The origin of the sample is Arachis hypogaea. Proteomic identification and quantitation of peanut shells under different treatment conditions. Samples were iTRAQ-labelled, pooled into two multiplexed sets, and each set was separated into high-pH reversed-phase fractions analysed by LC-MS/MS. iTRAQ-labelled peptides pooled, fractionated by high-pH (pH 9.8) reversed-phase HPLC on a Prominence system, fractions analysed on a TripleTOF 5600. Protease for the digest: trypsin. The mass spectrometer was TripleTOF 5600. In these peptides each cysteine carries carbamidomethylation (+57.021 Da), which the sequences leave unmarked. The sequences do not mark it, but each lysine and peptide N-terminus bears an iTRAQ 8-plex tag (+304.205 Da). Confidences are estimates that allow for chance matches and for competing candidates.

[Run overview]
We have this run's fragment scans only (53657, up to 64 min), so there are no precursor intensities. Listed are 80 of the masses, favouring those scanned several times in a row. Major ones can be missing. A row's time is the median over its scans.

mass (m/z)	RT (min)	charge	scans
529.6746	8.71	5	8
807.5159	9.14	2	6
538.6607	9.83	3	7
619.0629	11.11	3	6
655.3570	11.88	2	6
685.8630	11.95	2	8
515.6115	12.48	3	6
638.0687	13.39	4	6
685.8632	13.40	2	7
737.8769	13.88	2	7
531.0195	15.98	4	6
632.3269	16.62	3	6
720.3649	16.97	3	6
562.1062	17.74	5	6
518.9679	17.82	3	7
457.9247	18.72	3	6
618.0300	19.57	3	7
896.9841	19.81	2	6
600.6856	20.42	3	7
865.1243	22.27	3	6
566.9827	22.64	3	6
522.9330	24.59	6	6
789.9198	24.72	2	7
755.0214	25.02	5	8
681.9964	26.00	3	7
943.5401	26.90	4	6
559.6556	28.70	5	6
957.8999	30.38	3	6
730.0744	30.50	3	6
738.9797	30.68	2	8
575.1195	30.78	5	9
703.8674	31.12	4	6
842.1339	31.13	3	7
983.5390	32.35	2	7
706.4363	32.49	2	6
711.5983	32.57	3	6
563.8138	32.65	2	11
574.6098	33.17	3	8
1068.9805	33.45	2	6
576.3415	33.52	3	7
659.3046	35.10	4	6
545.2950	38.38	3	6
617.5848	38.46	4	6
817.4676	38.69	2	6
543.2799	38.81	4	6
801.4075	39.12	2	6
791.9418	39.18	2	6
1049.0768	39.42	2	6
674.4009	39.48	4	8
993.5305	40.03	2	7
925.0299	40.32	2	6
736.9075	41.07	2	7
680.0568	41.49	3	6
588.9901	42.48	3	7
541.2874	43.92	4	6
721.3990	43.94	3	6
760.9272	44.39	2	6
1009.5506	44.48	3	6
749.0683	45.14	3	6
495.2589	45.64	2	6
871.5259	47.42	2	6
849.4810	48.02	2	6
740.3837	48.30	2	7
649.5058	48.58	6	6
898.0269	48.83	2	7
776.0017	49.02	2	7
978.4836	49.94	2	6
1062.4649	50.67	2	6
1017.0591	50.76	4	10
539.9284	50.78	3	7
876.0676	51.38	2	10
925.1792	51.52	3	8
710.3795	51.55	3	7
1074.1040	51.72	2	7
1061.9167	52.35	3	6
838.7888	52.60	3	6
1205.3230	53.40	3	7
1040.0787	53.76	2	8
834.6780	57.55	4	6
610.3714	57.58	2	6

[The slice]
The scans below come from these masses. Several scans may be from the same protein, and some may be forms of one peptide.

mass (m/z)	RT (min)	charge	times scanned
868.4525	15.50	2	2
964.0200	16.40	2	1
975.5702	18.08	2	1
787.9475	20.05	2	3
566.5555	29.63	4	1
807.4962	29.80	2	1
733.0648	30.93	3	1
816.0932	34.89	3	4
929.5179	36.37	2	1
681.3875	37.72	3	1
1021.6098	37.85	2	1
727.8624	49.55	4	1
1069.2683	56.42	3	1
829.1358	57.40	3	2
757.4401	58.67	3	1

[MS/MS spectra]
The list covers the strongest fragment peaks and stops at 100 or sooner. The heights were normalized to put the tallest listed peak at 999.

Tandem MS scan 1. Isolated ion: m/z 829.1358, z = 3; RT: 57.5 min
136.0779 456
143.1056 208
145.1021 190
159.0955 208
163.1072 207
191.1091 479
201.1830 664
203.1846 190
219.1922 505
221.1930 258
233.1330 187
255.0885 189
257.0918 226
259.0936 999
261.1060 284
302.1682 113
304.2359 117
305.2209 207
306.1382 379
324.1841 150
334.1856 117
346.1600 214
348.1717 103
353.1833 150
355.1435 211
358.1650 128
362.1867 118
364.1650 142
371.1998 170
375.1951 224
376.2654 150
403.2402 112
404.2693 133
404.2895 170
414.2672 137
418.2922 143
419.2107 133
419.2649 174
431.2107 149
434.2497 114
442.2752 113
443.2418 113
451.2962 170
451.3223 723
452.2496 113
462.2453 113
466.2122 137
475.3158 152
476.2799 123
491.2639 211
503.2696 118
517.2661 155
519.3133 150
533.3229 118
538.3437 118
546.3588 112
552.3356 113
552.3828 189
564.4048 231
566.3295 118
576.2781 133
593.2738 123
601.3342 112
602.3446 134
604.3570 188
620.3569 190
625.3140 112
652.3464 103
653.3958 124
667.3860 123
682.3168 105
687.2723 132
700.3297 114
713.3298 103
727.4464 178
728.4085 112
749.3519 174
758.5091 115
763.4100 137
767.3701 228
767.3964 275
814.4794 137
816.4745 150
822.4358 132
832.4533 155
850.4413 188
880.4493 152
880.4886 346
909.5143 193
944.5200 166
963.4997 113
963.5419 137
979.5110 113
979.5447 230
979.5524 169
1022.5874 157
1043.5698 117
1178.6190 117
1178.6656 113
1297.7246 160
Possible identities:
1) VDTM[Oxidation]IVQAIGLLDDLDK via the M+2 peak (confidence 0.70)
2) anything else (confidence 0.30)
From: Nop domain-containing protein (Ahy_A03g016320, A0A445E2V1), if the peptide is right
Peak annotations:
- y1, 451.3223
- b5, 880.4886
- b4, 767.3964
- b6, 979.5447
- b3, 620.3569
- b1, 404.2895
- y6, 1022.5874
- b2, 519.3133
- b3-H2O, 602.3446
- y9^2, 653.3958
- y6-NH3^2, 503.2696
- b8, 1178.6190

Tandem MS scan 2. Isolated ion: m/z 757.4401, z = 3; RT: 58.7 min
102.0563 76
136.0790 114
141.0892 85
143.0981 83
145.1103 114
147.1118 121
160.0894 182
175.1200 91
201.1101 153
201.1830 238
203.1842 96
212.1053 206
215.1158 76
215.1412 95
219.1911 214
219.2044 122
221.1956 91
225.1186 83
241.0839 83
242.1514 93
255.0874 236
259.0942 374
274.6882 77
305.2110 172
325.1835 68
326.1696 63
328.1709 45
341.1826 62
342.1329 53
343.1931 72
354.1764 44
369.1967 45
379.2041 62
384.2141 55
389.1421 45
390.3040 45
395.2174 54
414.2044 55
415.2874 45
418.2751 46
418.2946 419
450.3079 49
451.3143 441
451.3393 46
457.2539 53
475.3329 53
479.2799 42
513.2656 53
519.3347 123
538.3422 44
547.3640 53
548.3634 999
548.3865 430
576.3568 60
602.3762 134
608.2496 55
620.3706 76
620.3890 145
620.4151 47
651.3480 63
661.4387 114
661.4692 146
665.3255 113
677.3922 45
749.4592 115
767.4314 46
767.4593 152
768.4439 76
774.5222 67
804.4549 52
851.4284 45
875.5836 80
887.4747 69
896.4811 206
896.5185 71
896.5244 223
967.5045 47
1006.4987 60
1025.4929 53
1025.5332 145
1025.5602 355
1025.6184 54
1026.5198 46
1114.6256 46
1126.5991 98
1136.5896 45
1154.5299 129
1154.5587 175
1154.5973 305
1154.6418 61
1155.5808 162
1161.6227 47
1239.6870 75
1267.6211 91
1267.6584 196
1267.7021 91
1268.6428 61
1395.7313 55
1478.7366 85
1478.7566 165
Possible identities:
1) ITTFEEELQTLLPK (confidence 0.99)
From: Phenylalanine ammonia-lyase (Ahy_A02g005502, A0A445E7A3)
Peak annotations:
- y2, 548.3634
- y1, 451.3143
- b1, 418.2946
- b7, 1154.5973
- b8, 1267.6584
- whole tag, 305.2110
- b10-H2O, 1478.7566
- b4, 767.4593
- b3, 620.3890
- b6, 1025.5332
- b3-H2O, 602.3762
- b2, 519.3347
- b4-H2O, 749.4592
- y5, 875.5836
- y2^2, 274.6882
- internal LQT, 343.1931
- b5, 896.5185
- internal LQT-H2O, 325.1835
- b9, 1395.7313
- a1, 390.3040
- b7-H2O, 1136.5896

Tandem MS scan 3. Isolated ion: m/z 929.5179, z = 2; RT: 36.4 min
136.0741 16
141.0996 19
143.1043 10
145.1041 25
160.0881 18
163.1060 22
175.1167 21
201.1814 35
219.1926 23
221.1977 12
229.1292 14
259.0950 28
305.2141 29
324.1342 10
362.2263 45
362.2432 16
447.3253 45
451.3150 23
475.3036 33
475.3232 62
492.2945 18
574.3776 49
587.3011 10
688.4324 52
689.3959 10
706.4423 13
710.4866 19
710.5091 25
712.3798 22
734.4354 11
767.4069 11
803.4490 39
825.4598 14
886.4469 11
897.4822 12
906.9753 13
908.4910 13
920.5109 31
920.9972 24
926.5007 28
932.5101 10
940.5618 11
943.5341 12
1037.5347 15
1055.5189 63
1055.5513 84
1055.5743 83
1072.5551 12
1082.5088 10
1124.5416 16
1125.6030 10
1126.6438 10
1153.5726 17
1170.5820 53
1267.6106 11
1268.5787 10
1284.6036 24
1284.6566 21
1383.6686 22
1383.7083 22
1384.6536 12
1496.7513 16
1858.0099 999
Possible identities: unidentified

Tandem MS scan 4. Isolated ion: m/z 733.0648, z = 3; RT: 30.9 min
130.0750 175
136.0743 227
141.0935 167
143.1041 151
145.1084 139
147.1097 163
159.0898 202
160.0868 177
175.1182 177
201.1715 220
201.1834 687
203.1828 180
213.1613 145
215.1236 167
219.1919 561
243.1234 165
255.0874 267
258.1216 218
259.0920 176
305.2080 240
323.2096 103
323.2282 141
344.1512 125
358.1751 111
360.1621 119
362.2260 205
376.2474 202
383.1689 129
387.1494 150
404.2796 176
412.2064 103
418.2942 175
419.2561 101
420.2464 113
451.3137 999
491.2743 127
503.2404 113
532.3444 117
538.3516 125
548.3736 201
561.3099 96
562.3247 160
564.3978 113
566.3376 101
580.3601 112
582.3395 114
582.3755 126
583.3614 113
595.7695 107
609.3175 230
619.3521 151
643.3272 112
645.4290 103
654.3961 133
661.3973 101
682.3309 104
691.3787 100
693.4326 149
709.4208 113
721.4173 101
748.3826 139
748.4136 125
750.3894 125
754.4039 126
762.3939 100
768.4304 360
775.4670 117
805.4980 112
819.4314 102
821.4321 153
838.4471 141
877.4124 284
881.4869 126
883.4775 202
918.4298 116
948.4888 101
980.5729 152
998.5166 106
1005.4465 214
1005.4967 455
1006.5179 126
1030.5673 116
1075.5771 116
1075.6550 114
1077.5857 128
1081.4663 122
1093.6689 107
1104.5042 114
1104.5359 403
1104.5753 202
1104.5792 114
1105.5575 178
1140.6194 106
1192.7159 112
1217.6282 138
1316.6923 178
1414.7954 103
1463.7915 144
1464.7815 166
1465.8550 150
Possible identities:
1) GEQEEQVLVLDAMK (confidence 0.99)
From: N-acetyl-D-glucosamine kinase (Ahy_B07g088497, A0A444YEK6)
Peak annotations:
- y1, 451.3137
- b6, 1005.4967
- b7, 1104.5359
- y4, 768.4304
- b5, 877.4124
- b9, 1316.6923
- y6, 980.5729
- internal EQE, 387.1494
- b4, 748.3826
- b8, 1217.6282
- b2, 491.2743
- y7-H2O, 1075.6550
- y8, 1192.7159
- y7, 1093.6689

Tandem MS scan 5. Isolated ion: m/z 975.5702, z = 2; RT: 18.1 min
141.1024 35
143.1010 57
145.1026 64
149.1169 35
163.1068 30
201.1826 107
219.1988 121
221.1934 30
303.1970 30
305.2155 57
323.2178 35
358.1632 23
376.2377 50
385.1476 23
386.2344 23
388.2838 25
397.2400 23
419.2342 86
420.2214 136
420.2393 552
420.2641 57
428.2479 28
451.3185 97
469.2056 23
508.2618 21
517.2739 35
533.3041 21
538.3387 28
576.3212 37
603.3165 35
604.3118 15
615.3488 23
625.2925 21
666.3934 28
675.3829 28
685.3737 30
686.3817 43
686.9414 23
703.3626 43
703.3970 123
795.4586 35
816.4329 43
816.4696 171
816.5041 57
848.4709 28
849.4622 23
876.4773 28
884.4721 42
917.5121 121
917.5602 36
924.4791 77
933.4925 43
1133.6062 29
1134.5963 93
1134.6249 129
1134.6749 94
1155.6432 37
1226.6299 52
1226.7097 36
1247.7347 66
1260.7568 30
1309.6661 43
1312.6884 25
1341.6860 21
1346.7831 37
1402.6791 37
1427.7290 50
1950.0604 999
Possible identities:
1) DPSVLPLEEQSK (confidence 0.99)
From: Tryptophan synthase (Ahy_B01g051495, A0A445ALZ9)
Peak annotations:
- b1, 420.2393
- b5, 816.4696
- y7, 1134.6249
- b4, 703.3970
- y1, 451.3185
- y5, 924.4791
- y8, 1247.7347
- b8, 1155.6432
- a3, 576.3212
- y9, 1346.7831
- y4, 795.4586
- b4-H2O, 685.3737
- y8-H2O^2, 615.3488

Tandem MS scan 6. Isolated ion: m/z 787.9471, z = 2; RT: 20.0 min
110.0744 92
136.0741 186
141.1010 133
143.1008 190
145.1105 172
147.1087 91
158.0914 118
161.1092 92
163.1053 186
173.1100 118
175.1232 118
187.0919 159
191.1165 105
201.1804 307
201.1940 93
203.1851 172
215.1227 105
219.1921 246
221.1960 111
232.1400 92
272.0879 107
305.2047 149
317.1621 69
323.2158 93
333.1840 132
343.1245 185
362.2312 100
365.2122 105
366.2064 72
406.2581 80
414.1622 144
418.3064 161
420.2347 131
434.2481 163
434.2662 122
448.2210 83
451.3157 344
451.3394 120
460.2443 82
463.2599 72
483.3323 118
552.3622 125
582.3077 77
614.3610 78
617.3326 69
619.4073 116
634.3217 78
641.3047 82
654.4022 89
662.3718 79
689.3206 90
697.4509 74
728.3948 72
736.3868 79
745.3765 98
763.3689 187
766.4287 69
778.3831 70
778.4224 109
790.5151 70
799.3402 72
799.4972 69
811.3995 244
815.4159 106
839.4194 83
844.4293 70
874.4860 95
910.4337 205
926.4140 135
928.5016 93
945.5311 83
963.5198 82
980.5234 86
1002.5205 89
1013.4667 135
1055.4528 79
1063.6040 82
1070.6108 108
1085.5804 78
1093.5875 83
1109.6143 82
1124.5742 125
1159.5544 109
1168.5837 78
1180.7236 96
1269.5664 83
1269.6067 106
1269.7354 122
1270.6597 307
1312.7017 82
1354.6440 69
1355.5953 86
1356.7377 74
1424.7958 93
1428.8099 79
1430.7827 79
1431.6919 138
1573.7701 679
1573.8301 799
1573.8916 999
Possible identities:
1) EAEEFLTK (confidence 0.90)
From: protein disulfide-isomerase (Ahy_A07g037335, A0A444Y916)
Peak annotations:
- y1, 451.3157
- b5, 910.4337
- b4, 763.3689
- b1, 434.2481
- b7, 1124.5742
- y2, 552.3622
- y6, 1070.6108
- b4-H2O, 745.3765
- a1, 406.2581
- b3, 634.3217

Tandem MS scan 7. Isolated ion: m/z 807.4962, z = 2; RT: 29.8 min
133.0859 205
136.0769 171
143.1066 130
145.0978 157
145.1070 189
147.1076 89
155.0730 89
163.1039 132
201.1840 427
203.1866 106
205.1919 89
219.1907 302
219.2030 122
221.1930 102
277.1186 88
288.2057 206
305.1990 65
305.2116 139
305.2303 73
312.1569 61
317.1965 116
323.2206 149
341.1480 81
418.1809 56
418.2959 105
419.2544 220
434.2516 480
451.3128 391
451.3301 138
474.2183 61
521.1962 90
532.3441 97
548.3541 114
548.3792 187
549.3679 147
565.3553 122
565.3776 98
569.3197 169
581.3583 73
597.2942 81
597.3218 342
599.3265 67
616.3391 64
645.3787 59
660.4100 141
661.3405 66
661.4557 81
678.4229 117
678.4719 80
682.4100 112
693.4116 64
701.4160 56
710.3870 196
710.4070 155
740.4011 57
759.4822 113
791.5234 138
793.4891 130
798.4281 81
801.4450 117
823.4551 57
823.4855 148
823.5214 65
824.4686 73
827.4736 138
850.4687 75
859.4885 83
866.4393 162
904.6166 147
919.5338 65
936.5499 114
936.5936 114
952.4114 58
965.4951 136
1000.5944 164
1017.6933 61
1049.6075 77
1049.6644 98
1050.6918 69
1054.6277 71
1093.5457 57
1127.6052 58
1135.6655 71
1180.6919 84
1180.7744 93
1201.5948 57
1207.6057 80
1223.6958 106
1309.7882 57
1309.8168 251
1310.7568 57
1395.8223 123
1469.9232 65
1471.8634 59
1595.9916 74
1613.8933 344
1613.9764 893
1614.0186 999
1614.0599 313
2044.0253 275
Possible identities:
1) EYILLINK (confidence 0.99)
From: UTP--glucose-1-phosphate uridylyltransferase (Ahy_A09g042924, A0A445BH44)
Peak annotations:
- b1, 434.2516
- y1, 451.3128
- b2, 597.3218
- Y immonium, 136.0769
- a2, 569.3197
- b3, 710.4070
- b4, 823.4855
- y5, 904.6166
- whole tag, 305.2116
- y4, 791.5234
- y2, 565.3553
- a3, 682.4100
- b6, 1049.6644
- y7, 1180.7744
- y6, 1017.6933

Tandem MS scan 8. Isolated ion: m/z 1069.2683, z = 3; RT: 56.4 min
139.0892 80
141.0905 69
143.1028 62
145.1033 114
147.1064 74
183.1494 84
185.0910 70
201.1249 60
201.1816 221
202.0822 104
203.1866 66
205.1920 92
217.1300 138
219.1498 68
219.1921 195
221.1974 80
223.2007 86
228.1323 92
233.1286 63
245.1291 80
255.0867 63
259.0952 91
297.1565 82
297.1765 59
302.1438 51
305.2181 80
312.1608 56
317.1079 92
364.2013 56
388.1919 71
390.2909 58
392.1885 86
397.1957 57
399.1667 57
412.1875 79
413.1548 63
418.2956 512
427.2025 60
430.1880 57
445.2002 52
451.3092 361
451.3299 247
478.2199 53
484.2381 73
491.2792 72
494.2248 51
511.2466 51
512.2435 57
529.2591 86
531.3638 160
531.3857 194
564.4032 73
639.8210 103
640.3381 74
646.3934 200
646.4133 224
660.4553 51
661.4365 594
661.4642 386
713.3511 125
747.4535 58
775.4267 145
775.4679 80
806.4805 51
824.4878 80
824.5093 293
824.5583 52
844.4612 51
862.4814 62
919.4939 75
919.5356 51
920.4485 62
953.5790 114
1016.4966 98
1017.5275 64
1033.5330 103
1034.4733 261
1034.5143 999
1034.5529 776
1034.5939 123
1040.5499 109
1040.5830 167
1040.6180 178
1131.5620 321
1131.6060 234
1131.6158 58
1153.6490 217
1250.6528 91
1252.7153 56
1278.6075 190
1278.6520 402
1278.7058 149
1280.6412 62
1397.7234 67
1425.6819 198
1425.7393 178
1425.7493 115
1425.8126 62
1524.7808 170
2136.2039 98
Possible identities:
1) LIDESGDPFFVLNSDVISEYPLK (confidence 0.99)
From: mannose-1-phosphate guanylyltransferase (Ahy_A03g011404, A0A445DQQ8)
Peak annotations:
- b7, 1034.5143
- b1, 418.2956
- b9, 1278.6520
- y3, 661.4642
- y1, 451.3092
- b8, 1131.5620
- y4, 824.5093
- b3, 646.4133
- b2, 531.3857
- b10, 1425.7393
- b11, 1524.7808
- y6, 1040.5830
- y5, 953.5790
- internal NSD, 317.1079
- a9, 1250.6528
- b6, 919.4939
- y2, 564.4032
- a10, 1397.7234
- y20^2, 1280.6412
- b5, 862.4814
- b5-H2O, 844.4612

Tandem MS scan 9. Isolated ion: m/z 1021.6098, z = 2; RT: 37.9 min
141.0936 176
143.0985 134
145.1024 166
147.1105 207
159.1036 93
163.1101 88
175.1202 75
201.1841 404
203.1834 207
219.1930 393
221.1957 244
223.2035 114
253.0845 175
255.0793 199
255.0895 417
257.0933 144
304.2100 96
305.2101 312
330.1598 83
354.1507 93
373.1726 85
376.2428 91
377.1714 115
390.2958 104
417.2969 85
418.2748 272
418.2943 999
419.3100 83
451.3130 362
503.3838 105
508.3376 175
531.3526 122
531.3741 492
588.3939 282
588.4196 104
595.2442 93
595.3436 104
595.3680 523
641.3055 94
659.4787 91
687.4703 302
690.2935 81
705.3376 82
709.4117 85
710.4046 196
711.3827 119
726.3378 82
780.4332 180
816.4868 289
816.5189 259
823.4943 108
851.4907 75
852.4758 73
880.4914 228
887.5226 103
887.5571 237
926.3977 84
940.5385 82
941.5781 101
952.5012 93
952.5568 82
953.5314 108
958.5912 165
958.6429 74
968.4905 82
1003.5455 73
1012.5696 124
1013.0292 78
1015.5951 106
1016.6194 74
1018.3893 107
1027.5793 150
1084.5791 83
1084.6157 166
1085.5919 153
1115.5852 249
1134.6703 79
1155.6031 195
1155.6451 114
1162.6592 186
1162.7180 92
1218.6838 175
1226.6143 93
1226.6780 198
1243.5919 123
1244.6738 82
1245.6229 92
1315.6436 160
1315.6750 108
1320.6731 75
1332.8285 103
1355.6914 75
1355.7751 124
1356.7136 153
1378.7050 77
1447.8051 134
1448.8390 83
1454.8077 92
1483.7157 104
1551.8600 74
Possible identities:
1) LIGVEAAGFGLDSGK (confidence 0.99)
From: Tryptophan synthase (Ahy_B01g051495, A0A445ALZ9)
Peak annotations:
- b1, 418.2943
- y3, 595.3680
- b2, 531.3741
- y1, 451.3130
- whole tag, 305.2101
- b4, 687.4703
- b3, 588.3939
- b5, 816.5189
- b6, 887.5571
- y6, 880.4914
- y10, 1226.6780
- y4, 710.4046
- b9, 1162.6592
- y2, 508.3376
- b7, 958.5912
- y7, 1027.5793
- b12, 1447.8051
- prec-H2O^2, 1012.5696
- y9, 1155.6451
- y5, 823.4943
- b8, 1015.5951
- a2, 503.3838
- a1, 390.2958
- y12, 1454.8077
- internal GLDS, 373.1726
- y8, 1084.5791
- y11, 1355.6914

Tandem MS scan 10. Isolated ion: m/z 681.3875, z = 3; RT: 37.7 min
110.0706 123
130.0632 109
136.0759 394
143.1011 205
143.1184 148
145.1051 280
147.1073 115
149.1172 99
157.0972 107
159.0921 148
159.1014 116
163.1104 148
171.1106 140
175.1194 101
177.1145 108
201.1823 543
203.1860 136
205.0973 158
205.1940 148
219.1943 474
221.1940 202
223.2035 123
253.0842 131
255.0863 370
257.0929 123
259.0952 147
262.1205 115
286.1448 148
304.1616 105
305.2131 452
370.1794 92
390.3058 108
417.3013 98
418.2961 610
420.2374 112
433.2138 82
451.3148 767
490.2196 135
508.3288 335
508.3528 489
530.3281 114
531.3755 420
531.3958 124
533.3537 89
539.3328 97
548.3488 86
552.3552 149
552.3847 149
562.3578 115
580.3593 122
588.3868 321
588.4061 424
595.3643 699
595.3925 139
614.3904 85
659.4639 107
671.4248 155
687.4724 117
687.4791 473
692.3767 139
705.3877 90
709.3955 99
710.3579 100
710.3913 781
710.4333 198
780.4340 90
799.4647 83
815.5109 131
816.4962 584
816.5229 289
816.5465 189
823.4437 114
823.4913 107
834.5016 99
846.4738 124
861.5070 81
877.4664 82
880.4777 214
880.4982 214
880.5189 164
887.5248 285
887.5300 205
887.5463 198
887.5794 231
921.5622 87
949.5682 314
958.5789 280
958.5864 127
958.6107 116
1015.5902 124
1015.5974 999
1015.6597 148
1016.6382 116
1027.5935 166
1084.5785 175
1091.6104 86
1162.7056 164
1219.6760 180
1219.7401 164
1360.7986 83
The same neutral mass as scan 9, at another charge and at about the same time. Shared peaks include scan 9's b8, y1, y2, y3, y4, y5, y6 and y8.
Possible identities:
1) LIGVEAAGFGLDSGK (confidence 0.99)
From: Tryptophan synthase (Ahy_B01g051495, A0A445ALZ9)
Peak annotations:
- b8, 1015.5974
- y4, 710.3913
- y1, 451.3148
- y3, 595.3643
- b1, 418.2961
- whole tag, 305.2131
- b3, 588.4061
- b2, 531.3755
- y2, 508.3288
- b5, 816.5229
- y6, 880.4982
- b6, 887.5463
- b10, 1219.6760
- y8, 1084.5785
- y4-H2O, 692.3767
- b7, 958.5864
- b4, 687.4724
- a1, 390.3058
- y5, 823.4913

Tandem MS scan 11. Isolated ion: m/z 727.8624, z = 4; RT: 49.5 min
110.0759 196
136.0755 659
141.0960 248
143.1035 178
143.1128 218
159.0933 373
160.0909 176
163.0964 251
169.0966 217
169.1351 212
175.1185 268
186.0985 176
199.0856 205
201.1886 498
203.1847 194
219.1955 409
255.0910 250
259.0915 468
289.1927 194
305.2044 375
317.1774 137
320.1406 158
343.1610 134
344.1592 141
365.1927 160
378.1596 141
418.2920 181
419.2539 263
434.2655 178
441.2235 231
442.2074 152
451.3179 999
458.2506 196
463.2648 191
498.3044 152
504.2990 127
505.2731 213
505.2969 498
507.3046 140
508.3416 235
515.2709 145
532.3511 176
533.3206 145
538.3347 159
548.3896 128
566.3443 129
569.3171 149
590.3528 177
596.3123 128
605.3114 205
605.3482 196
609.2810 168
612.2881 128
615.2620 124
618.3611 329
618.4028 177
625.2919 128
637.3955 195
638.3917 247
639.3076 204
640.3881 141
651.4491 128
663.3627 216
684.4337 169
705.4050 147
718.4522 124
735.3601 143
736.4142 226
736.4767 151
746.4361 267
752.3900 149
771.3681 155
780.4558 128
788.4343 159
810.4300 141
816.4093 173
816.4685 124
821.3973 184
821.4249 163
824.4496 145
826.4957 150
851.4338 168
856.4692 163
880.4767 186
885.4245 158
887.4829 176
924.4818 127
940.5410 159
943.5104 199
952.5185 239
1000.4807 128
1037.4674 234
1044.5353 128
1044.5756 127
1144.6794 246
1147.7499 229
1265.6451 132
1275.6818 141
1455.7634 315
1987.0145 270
Possible identities:
1) EALQYVDELHQAGIDTSEFPWR (confidence 0.90)
From: UDP-N-acetylmuramoyl-L-alanyl-D-glutamate--2,6-diaminopimelate ligase MurE homolog, chloroplastic (Ahy_B03g064146, A0A444ZYY2)
Peak annotations:
- Y immonium, 136.0755
- b2, 505.2969
- W immonium, 159.0933
- b15, 1987.0145
- y1, 175.1185
- b4, 746.4361
- y8, 1037.4674
- y3-NH3, 441.2235
- y4, 605.3114
- y3, 458.2506
- y6, 821.3973
- b12^2, 851.4338
- b20-H2O^2, 1265.6451
- y17^2, 1000.4807
- b16^2, 1044.5353

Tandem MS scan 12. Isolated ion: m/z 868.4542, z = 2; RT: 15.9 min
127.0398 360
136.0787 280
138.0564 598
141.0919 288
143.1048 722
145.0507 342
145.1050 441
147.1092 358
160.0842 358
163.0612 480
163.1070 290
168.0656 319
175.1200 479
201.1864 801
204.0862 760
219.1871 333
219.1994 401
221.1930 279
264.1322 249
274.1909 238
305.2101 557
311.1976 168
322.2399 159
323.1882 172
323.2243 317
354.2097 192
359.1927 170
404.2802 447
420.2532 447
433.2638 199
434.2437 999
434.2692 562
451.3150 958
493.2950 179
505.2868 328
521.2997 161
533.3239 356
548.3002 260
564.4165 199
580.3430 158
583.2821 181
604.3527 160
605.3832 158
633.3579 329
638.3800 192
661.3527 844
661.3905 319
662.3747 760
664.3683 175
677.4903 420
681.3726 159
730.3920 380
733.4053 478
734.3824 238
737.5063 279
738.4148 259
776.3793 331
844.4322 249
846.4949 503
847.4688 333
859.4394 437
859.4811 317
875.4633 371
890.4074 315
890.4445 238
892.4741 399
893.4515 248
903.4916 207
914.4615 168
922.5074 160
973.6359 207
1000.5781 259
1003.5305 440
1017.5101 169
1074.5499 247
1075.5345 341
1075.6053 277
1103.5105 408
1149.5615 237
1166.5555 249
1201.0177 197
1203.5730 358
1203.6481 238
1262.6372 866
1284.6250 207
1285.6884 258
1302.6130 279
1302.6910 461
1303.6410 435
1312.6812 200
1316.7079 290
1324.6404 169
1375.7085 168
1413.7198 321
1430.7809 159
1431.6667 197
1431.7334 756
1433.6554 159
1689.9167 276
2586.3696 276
Possible identities:
1) EVEAIGGN[Deamidated]IGASASR (confidence 0.95)
From: Complex III subunit II (Ahy_B09g095018, A0A444XCR7)
Peak annotations:
- y7, 661.3527
- b3, 662.3747
- b5, 846.4949
- y1, 175.1200
- b4, 733.4053
- y11, 1003.5305
- prec-H2O^2, 859.4394
- y13, 1203.5730
- b2, 533.3239
- y8, 776.3793
- b11, 1316.7079
- y12, 1074.5499
- y10, 890.4445
- b6, 903.4916

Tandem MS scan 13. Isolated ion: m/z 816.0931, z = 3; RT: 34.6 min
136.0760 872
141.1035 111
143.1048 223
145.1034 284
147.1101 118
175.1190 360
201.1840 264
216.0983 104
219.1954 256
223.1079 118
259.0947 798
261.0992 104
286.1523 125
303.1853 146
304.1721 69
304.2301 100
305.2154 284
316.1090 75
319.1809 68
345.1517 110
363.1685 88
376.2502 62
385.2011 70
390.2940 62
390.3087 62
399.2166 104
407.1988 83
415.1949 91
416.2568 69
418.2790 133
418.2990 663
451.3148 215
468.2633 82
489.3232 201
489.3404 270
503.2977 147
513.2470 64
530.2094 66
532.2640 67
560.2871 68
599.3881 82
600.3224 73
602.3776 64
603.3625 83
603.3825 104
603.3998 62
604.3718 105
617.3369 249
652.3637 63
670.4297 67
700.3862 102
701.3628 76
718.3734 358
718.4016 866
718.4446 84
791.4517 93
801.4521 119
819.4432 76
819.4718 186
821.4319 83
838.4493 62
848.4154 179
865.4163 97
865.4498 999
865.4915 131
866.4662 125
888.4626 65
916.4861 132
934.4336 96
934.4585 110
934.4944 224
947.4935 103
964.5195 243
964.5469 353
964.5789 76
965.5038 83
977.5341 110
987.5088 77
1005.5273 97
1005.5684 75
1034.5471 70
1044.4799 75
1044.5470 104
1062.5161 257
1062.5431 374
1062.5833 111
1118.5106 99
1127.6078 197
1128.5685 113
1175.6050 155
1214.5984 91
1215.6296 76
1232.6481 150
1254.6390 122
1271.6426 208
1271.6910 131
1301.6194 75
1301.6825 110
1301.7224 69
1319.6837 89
Possible identities:
1) IANDTN[Deamidated]AGLGSYVFTNSIQR (confidence 0.99)
From: Succinate-semialdehyde dehydrogenase (Ahy_A07g035935, A0A445CEU3)
Peak annotations:
- y7, 865.4498
- Y immonium, 136.0760
- b4, 718.4016
- b1, 418.2990
- b8, 1062.5431
- y1, 175.1190
- y6, 718.3734
- whole tag, 305.2154
- b2, 489.3404
- y5, 617.3369
- y8, 964.5195
- b6, 934.4944
- y11, 1271.6426
- y7-NH3, 848.4154
- b9, 1175.6050
- b10, 1232.6481
- y4, 503.2977
- y2-NH3, 286.1523
- b5-H2O, 801.4521
- b11-H2O, 1301.6825
- b8-H2O, 1044.5470
- internal TN, 216.0983
- b3, 603.3825
- y8-NH3, 947.4935
- b4-H2O, 700.3862
- b7, 1005.5273
- y10, 1214.5984
- b11, 1319.6837
- internal FTN, 363.1685
- b7-H2O, 987.5088
- y6-NH3, 701.3628
- b5, 819.4432
- b10-NH3, 1215.6296
- a8, 1034.5471
- y3, 416.2568
- a1, 390.3087

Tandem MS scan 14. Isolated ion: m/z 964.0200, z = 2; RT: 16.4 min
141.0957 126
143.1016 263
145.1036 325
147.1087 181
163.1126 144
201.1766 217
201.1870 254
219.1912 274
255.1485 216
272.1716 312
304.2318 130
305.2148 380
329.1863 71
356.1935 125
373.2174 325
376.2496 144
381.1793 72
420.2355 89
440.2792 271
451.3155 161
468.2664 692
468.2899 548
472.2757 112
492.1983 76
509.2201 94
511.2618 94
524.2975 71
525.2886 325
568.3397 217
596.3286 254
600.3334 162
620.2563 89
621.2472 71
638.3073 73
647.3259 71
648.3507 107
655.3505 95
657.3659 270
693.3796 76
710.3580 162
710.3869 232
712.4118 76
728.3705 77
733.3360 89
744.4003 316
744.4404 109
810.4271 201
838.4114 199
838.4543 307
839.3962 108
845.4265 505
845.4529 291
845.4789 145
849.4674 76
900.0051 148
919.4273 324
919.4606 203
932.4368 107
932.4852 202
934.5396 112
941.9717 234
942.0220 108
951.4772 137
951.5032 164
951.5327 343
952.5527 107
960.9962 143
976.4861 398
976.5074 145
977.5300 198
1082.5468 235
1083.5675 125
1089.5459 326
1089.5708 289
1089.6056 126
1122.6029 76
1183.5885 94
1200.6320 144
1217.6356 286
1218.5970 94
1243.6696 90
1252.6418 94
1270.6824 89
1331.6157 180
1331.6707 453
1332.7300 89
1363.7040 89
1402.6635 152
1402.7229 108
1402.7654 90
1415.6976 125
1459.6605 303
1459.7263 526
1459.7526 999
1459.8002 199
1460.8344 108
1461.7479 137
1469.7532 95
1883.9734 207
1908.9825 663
Possible identities:
1) YGANQLMTSGGAVTPR (confidence 0.99)
From: SCP domain-containing protein (Ahy_B01g052515, A0A445APP9)
Peak annotations:
- y15, 1459.7263
- y13, 1331.6707
- y10, 976.4861
- whole tag, 305.2148
- b6, 951.5327
- y3, 373.2174
- b2, 525.2886
- y8, 744.4003
- y2, 272.1716
- y9, 845.4529
- y11, 1089.5708
- y12, 1217.6356
- a1, 440.2792
- y7, 657.3659
- b3, 596.3286
- b7, 1082.5468
- b4, 710.3869
- a3, 568.3397
- y2-NH3, 255.1485
- y3-NH3, 356.1935
- y14, 1402.7229
- b8, 1183.5885
- b9-H2O, 1252.6418

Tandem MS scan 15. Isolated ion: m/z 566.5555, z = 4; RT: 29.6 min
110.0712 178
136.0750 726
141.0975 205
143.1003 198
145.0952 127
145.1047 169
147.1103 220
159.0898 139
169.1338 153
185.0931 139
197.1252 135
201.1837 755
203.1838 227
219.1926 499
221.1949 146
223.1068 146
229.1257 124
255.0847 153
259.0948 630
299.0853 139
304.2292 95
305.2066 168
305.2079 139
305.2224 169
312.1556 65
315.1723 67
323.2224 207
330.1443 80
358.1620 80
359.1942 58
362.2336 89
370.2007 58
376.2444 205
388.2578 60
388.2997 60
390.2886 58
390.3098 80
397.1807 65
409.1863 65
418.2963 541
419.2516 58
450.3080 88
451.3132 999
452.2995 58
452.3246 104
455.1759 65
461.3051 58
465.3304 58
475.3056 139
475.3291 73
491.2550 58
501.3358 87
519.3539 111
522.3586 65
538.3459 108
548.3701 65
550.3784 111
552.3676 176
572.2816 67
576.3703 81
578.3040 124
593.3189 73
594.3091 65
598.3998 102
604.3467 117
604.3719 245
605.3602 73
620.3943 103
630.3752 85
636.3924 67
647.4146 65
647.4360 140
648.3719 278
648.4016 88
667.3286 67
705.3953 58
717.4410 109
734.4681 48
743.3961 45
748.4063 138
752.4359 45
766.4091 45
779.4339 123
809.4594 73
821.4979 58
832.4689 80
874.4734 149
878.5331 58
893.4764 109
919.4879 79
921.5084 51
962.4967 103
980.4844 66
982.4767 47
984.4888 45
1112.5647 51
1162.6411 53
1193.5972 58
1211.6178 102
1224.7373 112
Possible identities:
1) LTEMNSISVYSSPVK (confidence 0.99)
From: protein disulfide-isomerase (Ahy_A07g037335, A0A444Y916)
Peak annotations:
- y1, 451.3132
- Y immonium, 136.0750
- b1, 418.2963
- y3, 647.4360
- b4, 779.4339
- y2, 550.3784
- b2, 519.3539
- y4-NH3, 717.4410
- b5, 893.4764
- b6-H2O, 962.4967
- a3, 620.3943
- b2-H2O, 501.3358
- b3-H2O, 630.3752
- b6, 980.4844
- y5, 821.4979
- y4, 734.4681

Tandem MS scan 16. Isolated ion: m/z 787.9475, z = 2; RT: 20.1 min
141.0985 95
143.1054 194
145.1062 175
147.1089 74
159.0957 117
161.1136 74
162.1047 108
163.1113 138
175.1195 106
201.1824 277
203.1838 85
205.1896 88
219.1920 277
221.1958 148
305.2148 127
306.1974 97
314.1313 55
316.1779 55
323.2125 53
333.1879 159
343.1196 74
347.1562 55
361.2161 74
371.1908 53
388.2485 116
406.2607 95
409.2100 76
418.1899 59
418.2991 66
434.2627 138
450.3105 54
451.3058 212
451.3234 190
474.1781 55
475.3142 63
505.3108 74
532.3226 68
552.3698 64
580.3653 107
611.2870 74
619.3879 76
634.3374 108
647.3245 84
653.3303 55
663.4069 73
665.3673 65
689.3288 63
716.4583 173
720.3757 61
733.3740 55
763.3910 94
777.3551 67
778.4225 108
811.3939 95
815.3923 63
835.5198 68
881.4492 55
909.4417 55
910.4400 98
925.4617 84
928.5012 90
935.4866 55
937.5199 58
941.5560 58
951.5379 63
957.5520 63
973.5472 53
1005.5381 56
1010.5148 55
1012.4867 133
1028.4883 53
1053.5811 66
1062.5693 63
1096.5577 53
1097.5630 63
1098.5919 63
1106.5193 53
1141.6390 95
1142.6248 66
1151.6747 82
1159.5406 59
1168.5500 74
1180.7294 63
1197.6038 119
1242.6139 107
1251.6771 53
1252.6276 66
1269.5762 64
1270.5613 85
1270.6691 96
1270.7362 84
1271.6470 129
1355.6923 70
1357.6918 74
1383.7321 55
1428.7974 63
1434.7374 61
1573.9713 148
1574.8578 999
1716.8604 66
The same precursor as scan 6 and at about the same time. Shared peaks include that scan's b3, b5, y1 and y2.
Possible identities:
1) EAEEFLTK (confidence 0.90)
From: protein disulfide-isomerase (Ahy_A07g037335, A0A444Y916)
Peak annotations:
- y1, 451.3234
- b1, 434.2627
- whole tag, 305.2148
- b3, 634.3374
- b5, 910.4400
- a1, 406.2607
- y7, 1141.6390
- b4, 763.3910
- y6-NH3, 1053.5811
- y2, 552.3698
- y5, 941.5560
- b6-H2O, 1005.5381

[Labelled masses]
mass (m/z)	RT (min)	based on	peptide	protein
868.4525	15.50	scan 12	EVEAIGGN[Deamidated]IGASASR	Complex III subunit II (A0A444XCR7)
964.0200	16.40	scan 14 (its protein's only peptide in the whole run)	YGANQLMTSGGAVTPR	SCP domain-containing protein (A0A445APP9) (rests on one peptide)
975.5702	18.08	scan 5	DPSVLPLEEQSK	Tryptophan synthase (A0A445ALZ9)
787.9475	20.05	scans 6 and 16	EAEEFLTK	protein disulfide-isomerase (A0A444Y916)
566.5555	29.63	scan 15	LTEMNSISVYSSPVK	protein disulfide-isomerase (A0A444Y916)
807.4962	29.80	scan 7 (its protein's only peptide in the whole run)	EYILLINK	UTP--glucose-1-phosphate uridylyltransferase (A0A445BH44) (rests on one peptide)
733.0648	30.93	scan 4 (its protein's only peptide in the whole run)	GEQEEQVLVLDAMK	N-acetyl-D-glucosamine kinase (A0A444YEK6) (rests on one peptide)
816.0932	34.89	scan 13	IANDTN[Deamidated]AGLGSYVFTNSIQR	Succinate-semialdehyde dehydrogenase (A0A445CEU3)
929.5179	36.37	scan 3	unassigned	-
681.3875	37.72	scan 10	LIGVEAAGFGLDSGK	Tryptophan synthase (A0A445ALZ9)
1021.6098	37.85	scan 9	LIGVEAAGFGLDSGK	Tryptophan synthase (A0A445ALZ9)
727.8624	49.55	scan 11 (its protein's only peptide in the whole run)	EALQYVDELHQAGIDTSEFPWR	UDP-N-acetylmuramoyl-L-alanyl-D-glutamate--2,6-diaminopimelate ligase MurE homolog, chloroplastic (A0A444ZYY2) (rests on one peptide)
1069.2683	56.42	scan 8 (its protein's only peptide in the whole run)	LIDESGDPFFVLNSDVISEYPLK	mannose-1-phosphate guanylyltransferase (A0A445DQQ8) (rests on one peptide)
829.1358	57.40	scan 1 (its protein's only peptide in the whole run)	VDTM[Oxidation]IVQAIGLLDDLDK via the M+2 peak (uncertain)	Nop domain-containing protein (A0A445E2V1), if the peptide is right (rests on one peptide)
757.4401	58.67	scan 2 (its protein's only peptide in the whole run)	ITTFEEELQTLLPK	Phenylalanine ammonia-lyase (A0A445E7A3) (rests on one peptide)

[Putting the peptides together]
- Scans 5, 9 and 10: 2 peptides of Tryptophan synthase (Ahy_B01g051495, A0A445ALZ9). These scans cover residues 58-69 and 335-349 of its 475 residues.
- Scans 6, 15 and 16: 2 peptides of protein disulfide-isomerase (Ahy_A07g037335, A0A444Y916). These scans cover residues 201-208 and 300-314 of its 541 residues.